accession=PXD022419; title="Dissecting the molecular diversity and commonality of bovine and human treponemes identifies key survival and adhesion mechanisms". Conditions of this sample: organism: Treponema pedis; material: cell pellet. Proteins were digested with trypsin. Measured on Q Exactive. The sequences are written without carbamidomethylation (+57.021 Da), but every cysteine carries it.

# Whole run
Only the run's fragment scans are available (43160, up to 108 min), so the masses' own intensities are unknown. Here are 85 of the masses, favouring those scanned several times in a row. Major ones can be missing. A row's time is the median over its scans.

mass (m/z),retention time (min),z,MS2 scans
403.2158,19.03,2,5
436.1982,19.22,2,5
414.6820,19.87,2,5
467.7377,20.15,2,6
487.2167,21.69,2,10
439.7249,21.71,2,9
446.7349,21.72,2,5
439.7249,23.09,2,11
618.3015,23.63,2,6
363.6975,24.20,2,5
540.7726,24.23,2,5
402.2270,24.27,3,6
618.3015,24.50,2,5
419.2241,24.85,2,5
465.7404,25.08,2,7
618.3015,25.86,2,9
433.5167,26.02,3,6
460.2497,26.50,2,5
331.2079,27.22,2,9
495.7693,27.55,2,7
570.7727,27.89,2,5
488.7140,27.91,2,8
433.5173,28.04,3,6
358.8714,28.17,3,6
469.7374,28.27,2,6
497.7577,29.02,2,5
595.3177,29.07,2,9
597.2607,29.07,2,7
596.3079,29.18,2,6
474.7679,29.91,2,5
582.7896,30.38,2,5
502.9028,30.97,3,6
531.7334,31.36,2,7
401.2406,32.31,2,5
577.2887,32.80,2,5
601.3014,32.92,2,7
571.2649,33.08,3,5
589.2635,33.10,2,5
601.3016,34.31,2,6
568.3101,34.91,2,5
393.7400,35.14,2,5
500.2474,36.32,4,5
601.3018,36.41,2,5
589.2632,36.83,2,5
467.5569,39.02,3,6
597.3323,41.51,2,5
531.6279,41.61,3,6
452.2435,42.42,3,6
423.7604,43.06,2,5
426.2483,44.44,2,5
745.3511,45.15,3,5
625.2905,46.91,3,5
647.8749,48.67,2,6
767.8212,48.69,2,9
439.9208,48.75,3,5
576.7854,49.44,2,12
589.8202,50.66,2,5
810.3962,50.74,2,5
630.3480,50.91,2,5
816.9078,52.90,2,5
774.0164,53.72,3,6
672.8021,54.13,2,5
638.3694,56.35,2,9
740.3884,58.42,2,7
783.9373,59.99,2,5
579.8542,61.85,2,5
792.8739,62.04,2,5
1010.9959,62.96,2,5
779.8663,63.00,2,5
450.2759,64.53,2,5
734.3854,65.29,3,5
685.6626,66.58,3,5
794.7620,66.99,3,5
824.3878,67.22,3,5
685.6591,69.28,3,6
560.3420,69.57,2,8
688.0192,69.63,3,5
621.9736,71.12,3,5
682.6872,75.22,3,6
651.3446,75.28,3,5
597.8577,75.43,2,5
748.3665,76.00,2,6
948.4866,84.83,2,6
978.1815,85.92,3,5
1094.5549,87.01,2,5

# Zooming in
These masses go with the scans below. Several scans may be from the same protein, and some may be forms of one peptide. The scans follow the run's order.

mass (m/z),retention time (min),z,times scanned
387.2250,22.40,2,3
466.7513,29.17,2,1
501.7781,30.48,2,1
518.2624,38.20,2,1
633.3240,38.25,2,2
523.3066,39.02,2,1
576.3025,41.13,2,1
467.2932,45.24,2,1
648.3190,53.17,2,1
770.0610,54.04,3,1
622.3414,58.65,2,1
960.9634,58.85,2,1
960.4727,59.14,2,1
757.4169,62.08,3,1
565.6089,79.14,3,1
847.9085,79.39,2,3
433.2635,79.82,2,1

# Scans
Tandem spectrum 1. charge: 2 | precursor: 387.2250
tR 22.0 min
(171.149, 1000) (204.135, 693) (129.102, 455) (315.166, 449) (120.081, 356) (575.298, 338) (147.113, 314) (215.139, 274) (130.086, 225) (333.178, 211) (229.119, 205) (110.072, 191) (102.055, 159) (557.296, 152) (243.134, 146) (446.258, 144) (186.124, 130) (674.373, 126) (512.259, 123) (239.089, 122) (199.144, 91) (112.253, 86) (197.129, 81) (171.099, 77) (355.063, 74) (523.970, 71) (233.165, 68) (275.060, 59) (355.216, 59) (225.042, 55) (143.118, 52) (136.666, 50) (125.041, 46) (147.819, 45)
Ions assigned:
m/z 147.11: y1
m/z 204.14: y2
m/z 333.18: y3
m/z 446.26: y4
m/z 575.30: y5
m/z 674.37: y6
m/z 199.14: b2
m/z 129.10: y1-H2O
m/z 130.09: y1-NH3
m/z 186.12: y2-H2O
m/z 315.17: y3-H2O
m/z 557.30: y5-H2O
m/z 171.15: a2
m/z 215.14: int(EL-CO)
m/z 229.12: int(VE)
m/z 243.13: int(EL)
m/z 102.06: imm. E
Candidates:
  VVELEGK, probability 0.99

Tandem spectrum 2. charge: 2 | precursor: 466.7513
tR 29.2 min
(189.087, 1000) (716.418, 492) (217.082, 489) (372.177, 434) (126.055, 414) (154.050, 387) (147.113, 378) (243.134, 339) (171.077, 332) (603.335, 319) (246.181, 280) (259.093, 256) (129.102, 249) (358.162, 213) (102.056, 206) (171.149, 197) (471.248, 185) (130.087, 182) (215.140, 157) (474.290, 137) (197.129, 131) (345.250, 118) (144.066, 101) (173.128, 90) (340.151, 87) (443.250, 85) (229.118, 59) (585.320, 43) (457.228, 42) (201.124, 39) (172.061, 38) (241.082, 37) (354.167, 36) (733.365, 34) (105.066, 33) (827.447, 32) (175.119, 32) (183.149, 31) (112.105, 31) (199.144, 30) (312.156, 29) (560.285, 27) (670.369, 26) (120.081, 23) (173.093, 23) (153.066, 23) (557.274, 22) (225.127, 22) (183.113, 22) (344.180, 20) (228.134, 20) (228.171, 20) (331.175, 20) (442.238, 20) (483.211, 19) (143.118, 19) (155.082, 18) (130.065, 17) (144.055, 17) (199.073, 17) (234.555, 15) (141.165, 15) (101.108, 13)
Ions assigned:
m/z 147.11: y1
m/z 246.18: y2
m/z 345.25: y3
m/z 474.29: y4
m/z 603.34: y5
m/z 716.42: y6
m/z 217.08: b2
m/z 129.10: y1-H2O
m/z 130.09: y1-NH3
m/z 228.17: y2-H2O
m/z 585.32: y5-H2O
m/z 827.45: y7-H2O
m/z 199.07: b2-H2O
m/z 312.16: b3-H2O
m/z 189.09: a2
m/z 171.15: int(VV-CO)
m/z 199.14: int(VV)
m/z 201.12: int(EV-CO)
m/z 215.14: int(EI-CO)
m/z 229.12: int(EV)
m/z 241.08: int(EE-H2O)
m/z 243.13: int(EI)
m/z 259.09: int(EE)
m/z 340.15: int(EEV-H2O)
m/z 354.17: int(EIE-H2O)
m/z 358.16: int(EEV)
m/z 372.18: int(EIE)
m/z 457.23: int(EEVV)
m/z 471.25: int(IEEV)
m/z 101.11: imm. K
m/z 102.06: imm. E
Candidates:
  SEIEEVVK, probability 0.99

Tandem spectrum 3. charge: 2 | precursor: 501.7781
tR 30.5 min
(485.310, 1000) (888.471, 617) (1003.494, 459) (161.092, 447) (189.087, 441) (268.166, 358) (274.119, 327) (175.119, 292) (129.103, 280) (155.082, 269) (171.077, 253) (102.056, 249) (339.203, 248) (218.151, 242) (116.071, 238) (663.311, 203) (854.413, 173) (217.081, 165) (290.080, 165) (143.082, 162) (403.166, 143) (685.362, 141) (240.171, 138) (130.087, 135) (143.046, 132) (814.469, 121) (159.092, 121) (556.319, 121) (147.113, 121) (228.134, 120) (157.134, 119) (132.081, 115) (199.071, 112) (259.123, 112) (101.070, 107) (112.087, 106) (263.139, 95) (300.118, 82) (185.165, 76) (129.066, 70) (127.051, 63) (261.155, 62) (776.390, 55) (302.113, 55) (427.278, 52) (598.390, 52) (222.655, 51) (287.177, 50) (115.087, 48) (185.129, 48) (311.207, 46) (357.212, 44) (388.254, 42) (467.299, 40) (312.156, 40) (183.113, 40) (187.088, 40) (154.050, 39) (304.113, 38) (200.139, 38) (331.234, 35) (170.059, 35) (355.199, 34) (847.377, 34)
Ions assigned:
m/z 147.11: y1
m/z 218.15: y2
m/z 331.23: y3
m/z 388.25: y4
m/z 485.31: y5
m/z 598.39: y6
m/z 814.47: y8
m/z 189.09: b2
m/z 129.10: y1-H2O
m/z 130.09: y1-NH3
m/z 200.14: y2-H2O
m/z 171.08: b2-H2O
m/z 300.12: b3-H2O
m/z 161.09: a2
m/z 268.17: int(LPG)
m/z 304.11: int(SES)
m/z 339.20: int(PGIA)
m/z 355.20: int(SLPG)
m/z 102.06: imm. E
Candidates:
  TSESLPGIAK, probability 0.99

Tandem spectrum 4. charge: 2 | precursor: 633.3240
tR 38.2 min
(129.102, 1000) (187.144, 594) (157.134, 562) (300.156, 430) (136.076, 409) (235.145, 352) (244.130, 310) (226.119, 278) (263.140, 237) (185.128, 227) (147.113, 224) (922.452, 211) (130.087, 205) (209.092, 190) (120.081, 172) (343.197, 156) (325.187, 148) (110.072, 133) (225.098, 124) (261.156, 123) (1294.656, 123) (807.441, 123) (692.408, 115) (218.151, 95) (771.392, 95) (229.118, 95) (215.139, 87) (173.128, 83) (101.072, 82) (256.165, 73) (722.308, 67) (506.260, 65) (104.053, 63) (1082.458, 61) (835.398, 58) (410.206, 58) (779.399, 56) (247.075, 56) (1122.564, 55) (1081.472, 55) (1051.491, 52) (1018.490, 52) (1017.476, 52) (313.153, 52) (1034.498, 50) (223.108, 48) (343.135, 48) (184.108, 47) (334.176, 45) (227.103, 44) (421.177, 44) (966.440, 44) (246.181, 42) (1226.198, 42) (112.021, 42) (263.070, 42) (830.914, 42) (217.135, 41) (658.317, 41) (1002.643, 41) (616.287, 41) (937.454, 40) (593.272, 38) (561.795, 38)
Ions assigned:
m/z 147.11: y1
m/z 218.15: y2
m/z 937.45: y9
m/z 1051.49: y10
m/z 215.14: b2
m/z 129.10: y1-H2O
m/z 130.09: y1-NH3
m/z 1034.50: y10-NH3
m/z 187.14: a2
m/z 120.08: imm. F
Candidates:
  TLNGEDSFAIAK, probability 0.90

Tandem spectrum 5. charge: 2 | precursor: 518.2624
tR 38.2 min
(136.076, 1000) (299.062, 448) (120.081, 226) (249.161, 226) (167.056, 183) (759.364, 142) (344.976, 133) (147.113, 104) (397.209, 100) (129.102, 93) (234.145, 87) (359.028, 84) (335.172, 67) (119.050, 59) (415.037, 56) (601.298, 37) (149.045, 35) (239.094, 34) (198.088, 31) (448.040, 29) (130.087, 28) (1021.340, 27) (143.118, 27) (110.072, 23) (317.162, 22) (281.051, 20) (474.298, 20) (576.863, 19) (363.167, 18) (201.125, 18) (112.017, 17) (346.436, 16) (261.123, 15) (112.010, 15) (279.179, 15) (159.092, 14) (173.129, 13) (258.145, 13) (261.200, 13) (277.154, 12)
Ions assigned:
m/z 147.11: y1
m/z 234.15: y2
m/z 397.21: y3
m/z 601.30: y5
m/z 759.36: y7
m/z 277.15: b2
m/z 129.10: y1-H2O
m/z 130.09: y1-NH3
m/z 249.16: a2
m/z 363.17: int(GTGF)
m/z 120.08: imm. F
m/z 136.08: imm. Y
Candidates:
  YLGTGFYSK, probability 0.99

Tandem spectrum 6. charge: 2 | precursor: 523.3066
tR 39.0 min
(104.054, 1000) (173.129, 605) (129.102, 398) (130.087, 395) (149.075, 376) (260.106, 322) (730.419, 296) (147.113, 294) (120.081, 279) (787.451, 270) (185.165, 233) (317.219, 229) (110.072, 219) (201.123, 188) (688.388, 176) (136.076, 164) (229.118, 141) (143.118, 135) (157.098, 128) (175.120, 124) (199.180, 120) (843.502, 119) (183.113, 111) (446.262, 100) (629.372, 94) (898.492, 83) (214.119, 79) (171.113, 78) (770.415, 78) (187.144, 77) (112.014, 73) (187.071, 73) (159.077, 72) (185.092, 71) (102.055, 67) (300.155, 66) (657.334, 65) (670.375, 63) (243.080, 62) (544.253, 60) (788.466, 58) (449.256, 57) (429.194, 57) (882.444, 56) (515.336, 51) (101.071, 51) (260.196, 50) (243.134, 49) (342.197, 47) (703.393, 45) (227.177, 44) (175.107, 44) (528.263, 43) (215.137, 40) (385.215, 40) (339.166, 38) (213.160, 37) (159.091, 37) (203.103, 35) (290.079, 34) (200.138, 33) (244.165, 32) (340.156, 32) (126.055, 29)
Ions assigned:
m/z 175.12: y1
m/z 515.34: y4
m/z 629.37: y5
m/z 730.42: y6
m/z 843.50: y7
m/z 203.10: b2
m/z 385.22: y3-NH3
m/z 185.09: b2-H2O
m/z 175.11: a2
Candidates:
  TTITNLINR, probability 0.90

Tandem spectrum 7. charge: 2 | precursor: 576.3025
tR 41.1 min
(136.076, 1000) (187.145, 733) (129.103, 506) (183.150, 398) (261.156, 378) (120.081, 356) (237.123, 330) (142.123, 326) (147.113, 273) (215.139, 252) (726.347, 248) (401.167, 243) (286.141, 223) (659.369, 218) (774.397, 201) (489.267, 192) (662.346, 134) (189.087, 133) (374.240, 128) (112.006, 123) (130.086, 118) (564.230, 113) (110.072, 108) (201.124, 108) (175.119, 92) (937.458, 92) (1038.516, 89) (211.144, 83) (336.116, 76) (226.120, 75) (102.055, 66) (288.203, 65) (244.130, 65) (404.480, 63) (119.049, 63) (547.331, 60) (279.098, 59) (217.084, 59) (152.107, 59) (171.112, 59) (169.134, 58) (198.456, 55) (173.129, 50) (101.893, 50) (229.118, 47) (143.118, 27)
Ions assigned:
m/z 147.11: y1
m/z 261.16: y2
m/z 374.24: y3
m/z 489.27: y4
m/z 659.37: y6
m/z 774.40: y7
m/z 937.46: y8
m/z 1038.52: y9
m/z 215.14: b2
m/z 129.10: y1-H2O
m/z 130.09: y1-NH3
m/z 244.13: y2-NH3
m/z 187.15: a2
m/z 143.12: int(GI-CO)
m/z 171.11: int(GI)
m/z 201.12: int(ID-CO)
m/z 229.12: int(ID)
m/z 279.10: int(YD)
m/z 286.14: int(DGI)
m/z 401.17: int(DGID)
m/z 136.08: imm. Y
Candidates:
  ITYDGIDINK, probability 0.99

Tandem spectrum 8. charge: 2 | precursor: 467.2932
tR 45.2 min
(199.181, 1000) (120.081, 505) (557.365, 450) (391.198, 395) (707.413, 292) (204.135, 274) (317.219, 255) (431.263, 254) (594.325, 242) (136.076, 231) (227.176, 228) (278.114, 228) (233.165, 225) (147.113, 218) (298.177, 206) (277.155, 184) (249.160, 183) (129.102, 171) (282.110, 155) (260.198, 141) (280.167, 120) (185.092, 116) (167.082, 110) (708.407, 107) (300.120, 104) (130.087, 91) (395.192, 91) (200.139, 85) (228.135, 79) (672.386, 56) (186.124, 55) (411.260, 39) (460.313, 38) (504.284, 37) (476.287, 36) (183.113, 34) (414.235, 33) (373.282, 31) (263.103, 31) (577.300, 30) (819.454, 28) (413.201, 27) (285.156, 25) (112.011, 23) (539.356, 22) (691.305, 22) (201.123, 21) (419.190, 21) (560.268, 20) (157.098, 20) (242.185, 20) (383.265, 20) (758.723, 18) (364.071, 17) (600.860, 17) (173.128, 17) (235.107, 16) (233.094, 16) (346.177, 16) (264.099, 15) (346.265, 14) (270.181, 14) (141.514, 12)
Ions assigned:
m/z 147.11: y1
m/z 204.14: y2
m/z 317.22: y3
m/z 431.26: y4
m/z 594.33: y5
m/z 707.41: y6
m/z 227.18: b2
m/z 129.10: y1-H2O
m/z 130.09: y1-NH3
m/z 186.12: y2-H2O
m/z 414.24: y4-NH3
m/z 577.30: y5-NH3
m/z 199.18: a2
m/z 200.14: int(NL-CO)
m/z 228.14: int(NL)
m/z 249.16: int(LY-CO)
m/z 277.16: int(LY)
m/z 278.11: int(YN)
m/z 285.16: int(NLG)
m/z 391.20: int(LYN)
m/z 504.28: int(ILYN)
m/z 136.08: imm. Y
Candidates:
  LILYNLGK, probability 0.99

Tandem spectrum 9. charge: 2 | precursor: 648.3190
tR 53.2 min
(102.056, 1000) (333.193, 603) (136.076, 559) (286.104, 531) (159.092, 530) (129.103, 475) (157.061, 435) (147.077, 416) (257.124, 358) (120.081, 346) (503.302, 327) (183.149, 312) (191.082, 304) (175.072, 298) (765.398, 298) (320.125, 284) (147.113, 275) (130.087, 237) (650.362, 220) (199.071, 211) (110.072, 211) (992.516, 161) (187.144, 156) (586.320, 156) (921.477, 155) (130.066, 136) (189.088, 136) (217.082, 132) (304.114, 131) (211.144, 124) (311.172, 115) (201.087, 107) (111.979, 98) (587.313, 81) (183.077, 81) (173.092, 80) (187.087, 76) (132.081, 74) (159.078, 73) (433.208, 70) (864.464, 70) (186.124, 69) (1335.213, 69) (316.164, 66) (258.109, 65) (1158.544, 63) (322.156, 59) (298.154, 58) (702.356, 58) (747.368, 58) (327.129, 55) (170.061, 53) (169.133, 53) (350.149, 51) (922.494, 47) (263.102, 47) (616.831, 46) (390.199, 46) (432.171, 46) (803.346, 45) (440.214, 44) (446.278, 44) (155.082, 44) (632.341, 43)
Ions assigned:
m/z 147.11: y1
m/z 333.19: y2
m/z 446.28: y3
m/z 503.30: y4
m/z 650.36: y5
m/z 765.40: y6
m/z 864.46: y7
m/z 921.48: y8
m/z 992.52: y9
m/z 175.07: b2
m/z 304.11: b3
m/z 432.17: b5
m/z 129.10: y1-H2O
m/z 130.09: y1-NH3
m/z 316.16: y2-NH3
m/z 747.37: y6-H2O
m/z 157.06: b2-H2O
m/z 286.10: b3-H2O
m/z 147.08: a2
m/z 173.09: int(EA-CO)
m/z 183.08: int(EA-H2O)
m/z 189.09: int(SE-CO)
m/z 199.07: int(SE-H2O)
m/z 201.09: int(EA)
m/z 217.08: int(SE)
m/z 258.11: int(EAG)
m/z 263.10: int(DF)
m/z 320.13: int(DFG)
m/z 433.21: int(DFGL)
m/z 102.06: imm. E
m/z 120.08: imm. F
m/z 159.09: imm. W
Candidates:
  SSEAGVDFGLWK, probability 0.99

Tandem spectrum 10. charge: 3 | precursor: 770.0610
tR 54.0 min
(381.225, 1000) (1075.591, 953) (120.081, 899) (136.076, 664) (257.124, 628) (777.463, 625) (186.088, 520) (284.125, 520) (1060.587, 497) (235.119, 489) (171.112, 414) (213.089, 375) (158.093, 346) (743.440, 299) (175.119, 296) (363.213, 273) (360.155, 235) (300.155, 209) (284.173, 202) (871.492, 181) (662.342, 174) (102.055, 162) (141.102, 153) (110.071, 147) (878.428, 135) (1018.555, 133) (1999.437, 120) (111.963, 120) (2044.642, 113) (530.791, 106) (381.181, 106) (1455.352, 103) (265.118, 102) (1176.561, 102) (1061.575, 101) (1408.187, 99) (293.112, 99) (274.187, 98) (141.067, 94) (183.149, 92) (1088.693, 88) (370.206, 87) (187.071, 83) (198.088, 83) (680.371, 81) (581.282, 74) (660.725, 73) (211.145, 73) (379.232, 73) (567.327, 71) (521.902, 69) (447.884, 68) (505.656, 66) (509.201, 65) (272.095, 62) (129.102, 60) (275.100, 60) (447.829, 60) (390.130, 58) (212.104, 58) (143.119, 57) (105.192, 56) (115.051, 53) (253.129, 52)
Ions assigned:
m/z 284.17: y2
m/z 381.23: y3
m/z 567.33: y5
m/z 777.46: y7
m/z 1060.59: y10
m/z 530.79: y10++
m/z 186.09: b2
m/z 257.12: b3
m/z 370.21: b4
m/z 129.10: y1-H2O
m/z 363.21: y3-H2O
m/z 158.09: a2
m/z 183.15: int(IP-CO)
m/z 187.07: int(AD)
m/z 211.15: int(IP)
m/z 212.10: int(NP)
m/z 213.09: int(PD)
m/z 235.12: int(PH)
m/z 265.12: int(YE-CO)
m/z 284.13: int(PAD)
m/z 293.11: int(YE)
m/z 360.16: int(PDF)
m/z 102.06: imm. E
m/z 110.07: imm. H
m/z 120.08: imm. F
m/z 136.08: imm. Y
Candidates:
  NAALYENPDFIPADPISVPHK, probability 0.90

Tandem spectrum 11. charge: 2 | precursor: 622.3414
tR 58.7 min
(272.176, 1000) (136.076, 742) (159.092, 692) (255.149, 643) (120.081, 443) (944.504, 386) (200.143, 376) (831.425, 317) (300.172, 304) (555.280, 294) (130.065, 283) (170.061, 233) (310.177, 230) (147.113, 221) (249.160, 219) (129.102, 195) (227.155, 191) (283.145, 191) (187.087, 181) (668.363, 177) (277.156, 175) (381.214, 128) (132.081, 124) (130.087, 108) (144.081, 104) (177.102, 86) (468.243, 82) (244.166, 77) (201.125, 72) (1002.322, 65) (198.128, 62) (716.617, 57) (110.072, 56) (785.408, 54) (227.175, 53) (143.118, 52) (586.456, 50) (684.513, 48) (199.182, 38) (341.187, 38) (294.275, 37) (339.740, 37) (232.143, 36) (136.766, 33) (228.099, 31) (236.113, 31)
Ions assigned:
m/z 147.11: y1
m/z 310.18: y2
m/z 381.21: y3
m/z 468.24: y4
m/z 555.28: y5
m/z 668.36: y6
m/z 831.43: y7
m/z 944.50: y8
m/z 300.17: b2
m/z 129.10: y1-H2O
m/z 130.09: y1-NH3
m/z 272.18: a2
m/z 199.18: int(LL-CO)
m/z 201.13: int(LS)
m/z 227.18: int(LL)
m/z 249.16: int(LY-CO)
m/z 277.16: int(LY)
m/z 136.08: imm. Y
m/z 159.09: imm. W
Candidates:
  WLLYLSSAYK, probability 0.99

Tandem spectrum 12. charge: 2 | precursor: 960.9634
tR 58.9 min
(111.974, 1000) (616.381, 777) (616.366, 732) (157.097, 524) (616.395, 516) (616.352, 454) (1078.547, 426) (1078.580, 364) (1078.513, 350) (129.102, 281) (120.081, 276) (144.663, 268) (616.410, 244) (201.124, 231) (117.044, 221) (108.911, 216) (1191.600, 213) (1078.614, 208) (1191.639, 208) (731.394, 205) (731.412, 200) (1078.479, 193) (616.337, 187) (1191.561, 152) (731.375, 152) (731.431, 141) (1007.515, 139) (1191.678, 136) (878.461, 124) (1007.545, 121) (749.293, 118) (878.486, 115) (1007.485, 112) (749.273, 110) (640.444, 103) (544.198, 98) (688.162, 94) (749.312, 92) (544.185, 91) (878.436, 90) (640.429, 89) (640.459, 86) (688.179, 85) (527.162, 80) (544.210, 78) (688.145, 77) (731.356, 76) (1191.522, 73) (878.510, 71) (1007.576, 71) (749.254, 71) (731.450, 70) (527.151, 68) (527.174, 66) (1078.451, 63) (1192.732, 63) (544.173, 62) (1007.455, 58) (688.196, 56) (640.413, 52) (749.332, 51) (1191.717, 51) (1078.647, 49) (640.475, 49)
Ions assigned:
m/z 616.38: y6
m/z 731.41: y7
m/z 878.46: y8
m/z 1007.52: y9
m/z 1078.55: y10
m/z 1191.64: y11
m/z 157.10: a2
m/z 544.19: int(PSDED)
m/z 120.08: imm. F
Candidates:
  SPSDEDVIAEFN(deam)GVAITR, probability 0.70

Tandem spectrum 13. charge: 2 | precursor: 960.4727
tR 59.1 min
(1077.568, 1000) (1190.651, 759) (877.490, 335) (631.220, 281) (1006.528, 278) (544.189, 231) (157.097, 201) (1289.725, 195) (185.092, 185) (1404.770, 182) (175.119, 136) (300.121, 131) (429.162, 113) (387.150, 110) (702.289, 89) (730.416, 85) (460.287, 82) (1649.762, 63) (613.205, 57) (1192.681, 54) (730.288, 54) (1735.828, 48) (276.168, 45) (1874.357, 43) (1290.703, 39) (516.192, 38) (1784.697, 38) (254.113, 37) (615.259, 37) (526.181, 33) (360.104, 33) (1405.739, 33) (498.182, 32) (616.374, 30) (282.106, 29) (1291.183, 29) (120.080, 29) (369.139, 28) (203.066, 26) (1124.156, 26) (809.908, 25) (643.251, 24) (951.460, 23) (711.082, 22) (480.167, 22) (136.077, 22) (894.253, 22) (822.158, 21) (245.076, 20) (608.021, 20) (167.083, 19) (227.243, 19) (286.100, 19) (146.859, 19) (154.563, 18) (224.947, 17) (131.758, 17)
Ions assigned:
m/z 175.12: y1
m/z 276.17: y2
m/z 460.29: y4
m/z 616.37: y6
m/z 730.42: y7
m/z 877.49: y8
m/z 1006.53: y9
m/z 1077.57: y10
m/z 1190.65: y11
m/z 1289.73: y12
m/z 1735.83: y16
m/z 185.09: b2
m/z 387.15: b4
m/z 516.19: b5
m/z 631.22: b6
m/z 730.29: b7
m/z 167.08: b2-H2O
m/z 254.11: b3-H2O
m/z 369.14: b4-H2O
m/z 498.18: b5-H2O
m/z 613.21: b6-H2O
m/z 157.10: a2
m/z 702.29: a7
m/z 951.46: prec-H2O++
m/z 203.07: int(SD)
m/z 245.08: int(DE)
m/z 282.11: int(PSD-H2O)
m/z 300.12: int(PSD)
m/z 360.10: int(DED)
m/z 429.16: int(PSDE)
m/z 544.19: int(PSDED)
m/z 120.08: imm. F
Candidates:
  SPSDEDVIAEFNGVAITR, probability 0.99

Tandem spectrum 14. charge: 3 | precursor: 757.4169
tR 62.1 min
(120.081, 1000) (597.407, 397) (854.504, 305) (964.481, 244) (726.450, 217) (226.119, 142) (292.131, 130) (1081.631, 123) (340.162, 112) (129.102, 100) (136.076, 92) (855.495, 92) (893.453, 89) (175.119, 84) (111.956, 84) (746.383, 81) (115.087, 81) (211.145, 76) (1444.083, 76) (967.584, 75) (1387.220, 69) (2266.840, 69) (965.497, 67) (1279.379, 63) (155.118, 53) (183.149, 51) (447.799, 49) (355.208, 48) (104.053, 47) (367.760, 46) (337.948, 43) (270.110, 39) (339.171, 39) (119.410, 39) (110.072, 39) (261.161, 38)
Ions assigned:
m/z 175.12: y1
m/z 597.41: y5
m/z 726.45: y6
m/z 854.50: y7
m/z 967.58: y8
m/z 1081.63: y9
m/z 746.38: b7
m/z 893.45: b8
m/z 964.48: b9
m/z 226.12: b3-NH3
m/z 183.15: int(PL-CO)
m/z 211.15: int(PL)
m/z 261.16: int(LF)
m/z 340.16: int(PQN)
m/z 120.08: imm. F
Candidates:
  KGGFENLFAPQNLQEPLIVR, probability 0.90

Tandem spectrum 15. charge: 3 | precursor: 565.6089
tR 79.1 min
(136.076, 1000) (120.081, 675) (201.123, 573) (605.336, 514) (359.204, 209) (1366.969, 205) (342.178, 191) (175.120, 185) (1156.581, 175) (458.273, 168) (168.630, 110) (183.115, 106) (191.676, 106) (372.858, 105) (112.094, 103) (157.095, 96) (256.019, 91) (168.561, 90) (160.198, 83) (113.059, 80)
Ions assigned:
m/z 175.12: y1
m/z 359.20: y3
m/z 458.27: y4
m/z 605.34: y5
m/z 342.18: y3-NH3
m/z 201.12: a2
m/z 120.08: imm. F
m/z 136.08: imm. Y
Candidates:
  DLSDYFSYVFVPSR, probability 0.90

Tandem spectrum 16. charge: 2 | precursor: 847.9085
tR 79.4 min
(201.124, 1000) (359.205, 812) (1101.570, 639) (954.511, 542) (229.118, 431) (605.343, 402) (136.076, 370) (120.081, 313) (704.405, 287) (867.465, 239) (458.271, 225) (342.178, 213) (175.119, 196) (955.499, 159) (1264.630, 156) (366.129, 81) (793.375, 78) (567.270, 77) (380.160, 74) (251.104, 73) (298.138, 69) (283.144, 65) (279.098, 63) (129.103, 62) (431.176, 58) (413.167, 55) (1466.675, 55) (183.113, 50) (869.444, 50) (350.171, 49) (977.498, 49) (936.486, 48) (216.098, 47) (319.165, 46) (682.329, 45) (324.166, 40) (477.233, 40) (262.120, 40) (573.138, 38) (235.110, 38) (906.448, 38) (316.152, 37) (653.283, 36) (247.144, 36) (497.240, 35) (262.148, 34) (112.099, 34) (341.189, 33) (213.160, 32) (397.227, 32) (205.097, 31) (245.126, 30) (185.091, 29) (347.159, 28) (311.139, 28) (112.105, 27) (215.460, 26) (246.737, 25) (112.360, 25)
The same neutral mass as scan 15, in a different charge state and at about the same time. Recurring here: scan 15's y1, y3, y4 and y5.
Ions assigned:
m/z 175.12: y1
m/z 262.15: y2
m/z 359.21: y3
m/z 458.27: y4
m/z 605.34: y5
m/z 704.41: y6
m/z 867.47: y7
m/z 954.51: y8
m/z 1101.57: y9
m/z 1264.63: y10
m/z 1466.68: y12
m/z 229.12: b2
m/z 316.15: b3
m/z 431.18: b4
m/z 245.13: y2-NH3
m/z 341.19: y3-H2O
m/z 342.18: y3-NH3
m/z 936.49: y8-H2O
m/z 298.14: b3-H2O
m/z 413.17: b4-H2O
m/z 201.12: a2
m/z 185.09: int(PS)
m/z 247.14: int(VF)
m/z 251.10: int(SY)
m/z 279.10: int(DY)
m/z 283.14: int(YF-CO)
m/z 311.14: int(YF)
m/z 350.17: int(SYV)
m/z 366.13: int(SDY)
m/z 497.24: int(FSYV)
m/z 120.08: imm. F
m/z 136.08: imm. Y
Candidates:
  DLSDYFSYVFVPSR, probability 0.99

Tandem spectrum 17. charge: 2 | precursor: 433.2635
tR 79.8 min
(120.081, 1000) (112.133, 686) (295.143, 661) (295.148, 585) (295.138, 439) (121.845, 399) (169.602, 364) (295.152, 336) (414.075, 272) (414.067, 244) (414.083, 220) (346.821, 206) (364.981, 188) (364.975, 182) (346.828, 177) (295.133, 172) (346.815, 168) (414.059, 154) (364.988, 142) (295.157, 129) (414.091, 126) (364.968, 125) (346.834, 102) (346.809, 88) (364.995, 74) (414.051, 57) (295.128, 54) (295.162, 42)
Ions assigned:
m/z 295.14: b2
m/z 120.08: imm. F
Candidates:
  FFLLQVV, probability 0.60

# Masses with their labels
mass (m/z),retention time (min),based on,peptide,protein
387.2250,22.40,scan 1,VVELEGK,Substrate-binding domain-containing protein (A0AAE6M7F8)
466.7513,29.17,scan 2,SEIEEVVK,Lipoprotein (S6A1H5)
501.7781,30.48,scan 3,TSESLPGIAK,Lipoprotein (S6A1H5)
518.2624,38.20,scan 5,YLGTGFYSK,Putative RNA methyltransferase (S6A0T3)
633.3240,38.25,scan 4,TLNGEDSFAIAK,TIGR02757 family protein (S5ZKK0)
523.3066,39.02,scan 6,TTITNLINR,ABC transporter ATP-binding protein/permease (S6A3X4)
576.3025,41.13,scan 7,ITYDGIDINK,ABC transporter ATP-binding protein/permease (S6A3X4)
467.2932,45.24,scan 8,LILYNLGK,Lipoprotein (S6A1H5)
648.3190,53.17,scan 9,SSEAGVDFGLWK,TIGR02757 family protein (S5ZKK0)
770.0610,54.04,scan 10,NAALYENPDFIPADPISVPHK,TIGR02757 family protein (S5ZKK0)
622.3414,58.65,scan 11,WLLYLSSAYK,Lipoprotein (S6A1H5)
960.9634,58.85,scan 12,SPSDEDVIAEFN(deam)GVAITR (uncertain),"Lipoprotein (S6A1H5), if the peptide is right"
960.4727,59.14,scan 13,SPSDEDVIAEFNGVAITR,Lipoprotein (S6A1H5)
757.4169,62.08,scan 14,KGGFENLFAPQNLQEPLIVR,TIGR02757 family protein (S5ZKK0)
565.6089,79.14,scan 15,DLSDYFSYVFVPSR,Lipoprotein (S6A1H5)
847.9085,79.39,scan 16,DLSDYFSYVFVPSR,Lipoprotein (S6A1H5)
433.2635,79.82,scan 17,FFLLQVV (uncertain),"Putative RNA methyltransferase (S6A0T3), if the peptide is right"

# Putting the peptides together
- Scans 2, 3, 8, 11, 13, 15 and 16: 6 peptides of Lipoprotein (TPE_2204, S6A1H5, Treponema pedis). These scans cover residues 67-84, 92-99, 113-122, 134-143, 149-162 and 185-192 of its 201 residues. Scan 12 may belong here too.
- Scans 4, 9, 10 and 14: 4 peptides of TIGR02757 family protein (TPE_0576, S5ZKK0, Treponema pedis). These scans cover residues 14-34, 96-107, 116-135 and 177-188 of its 254 residues.
- Scans 6 and 7: 2 peptides of ABC transporter ATP-binding protein/permease (TPE_1436, S6A3X4, Treponema pedis). These scans cover residues 427-435 and 444-453 of its 626 residues.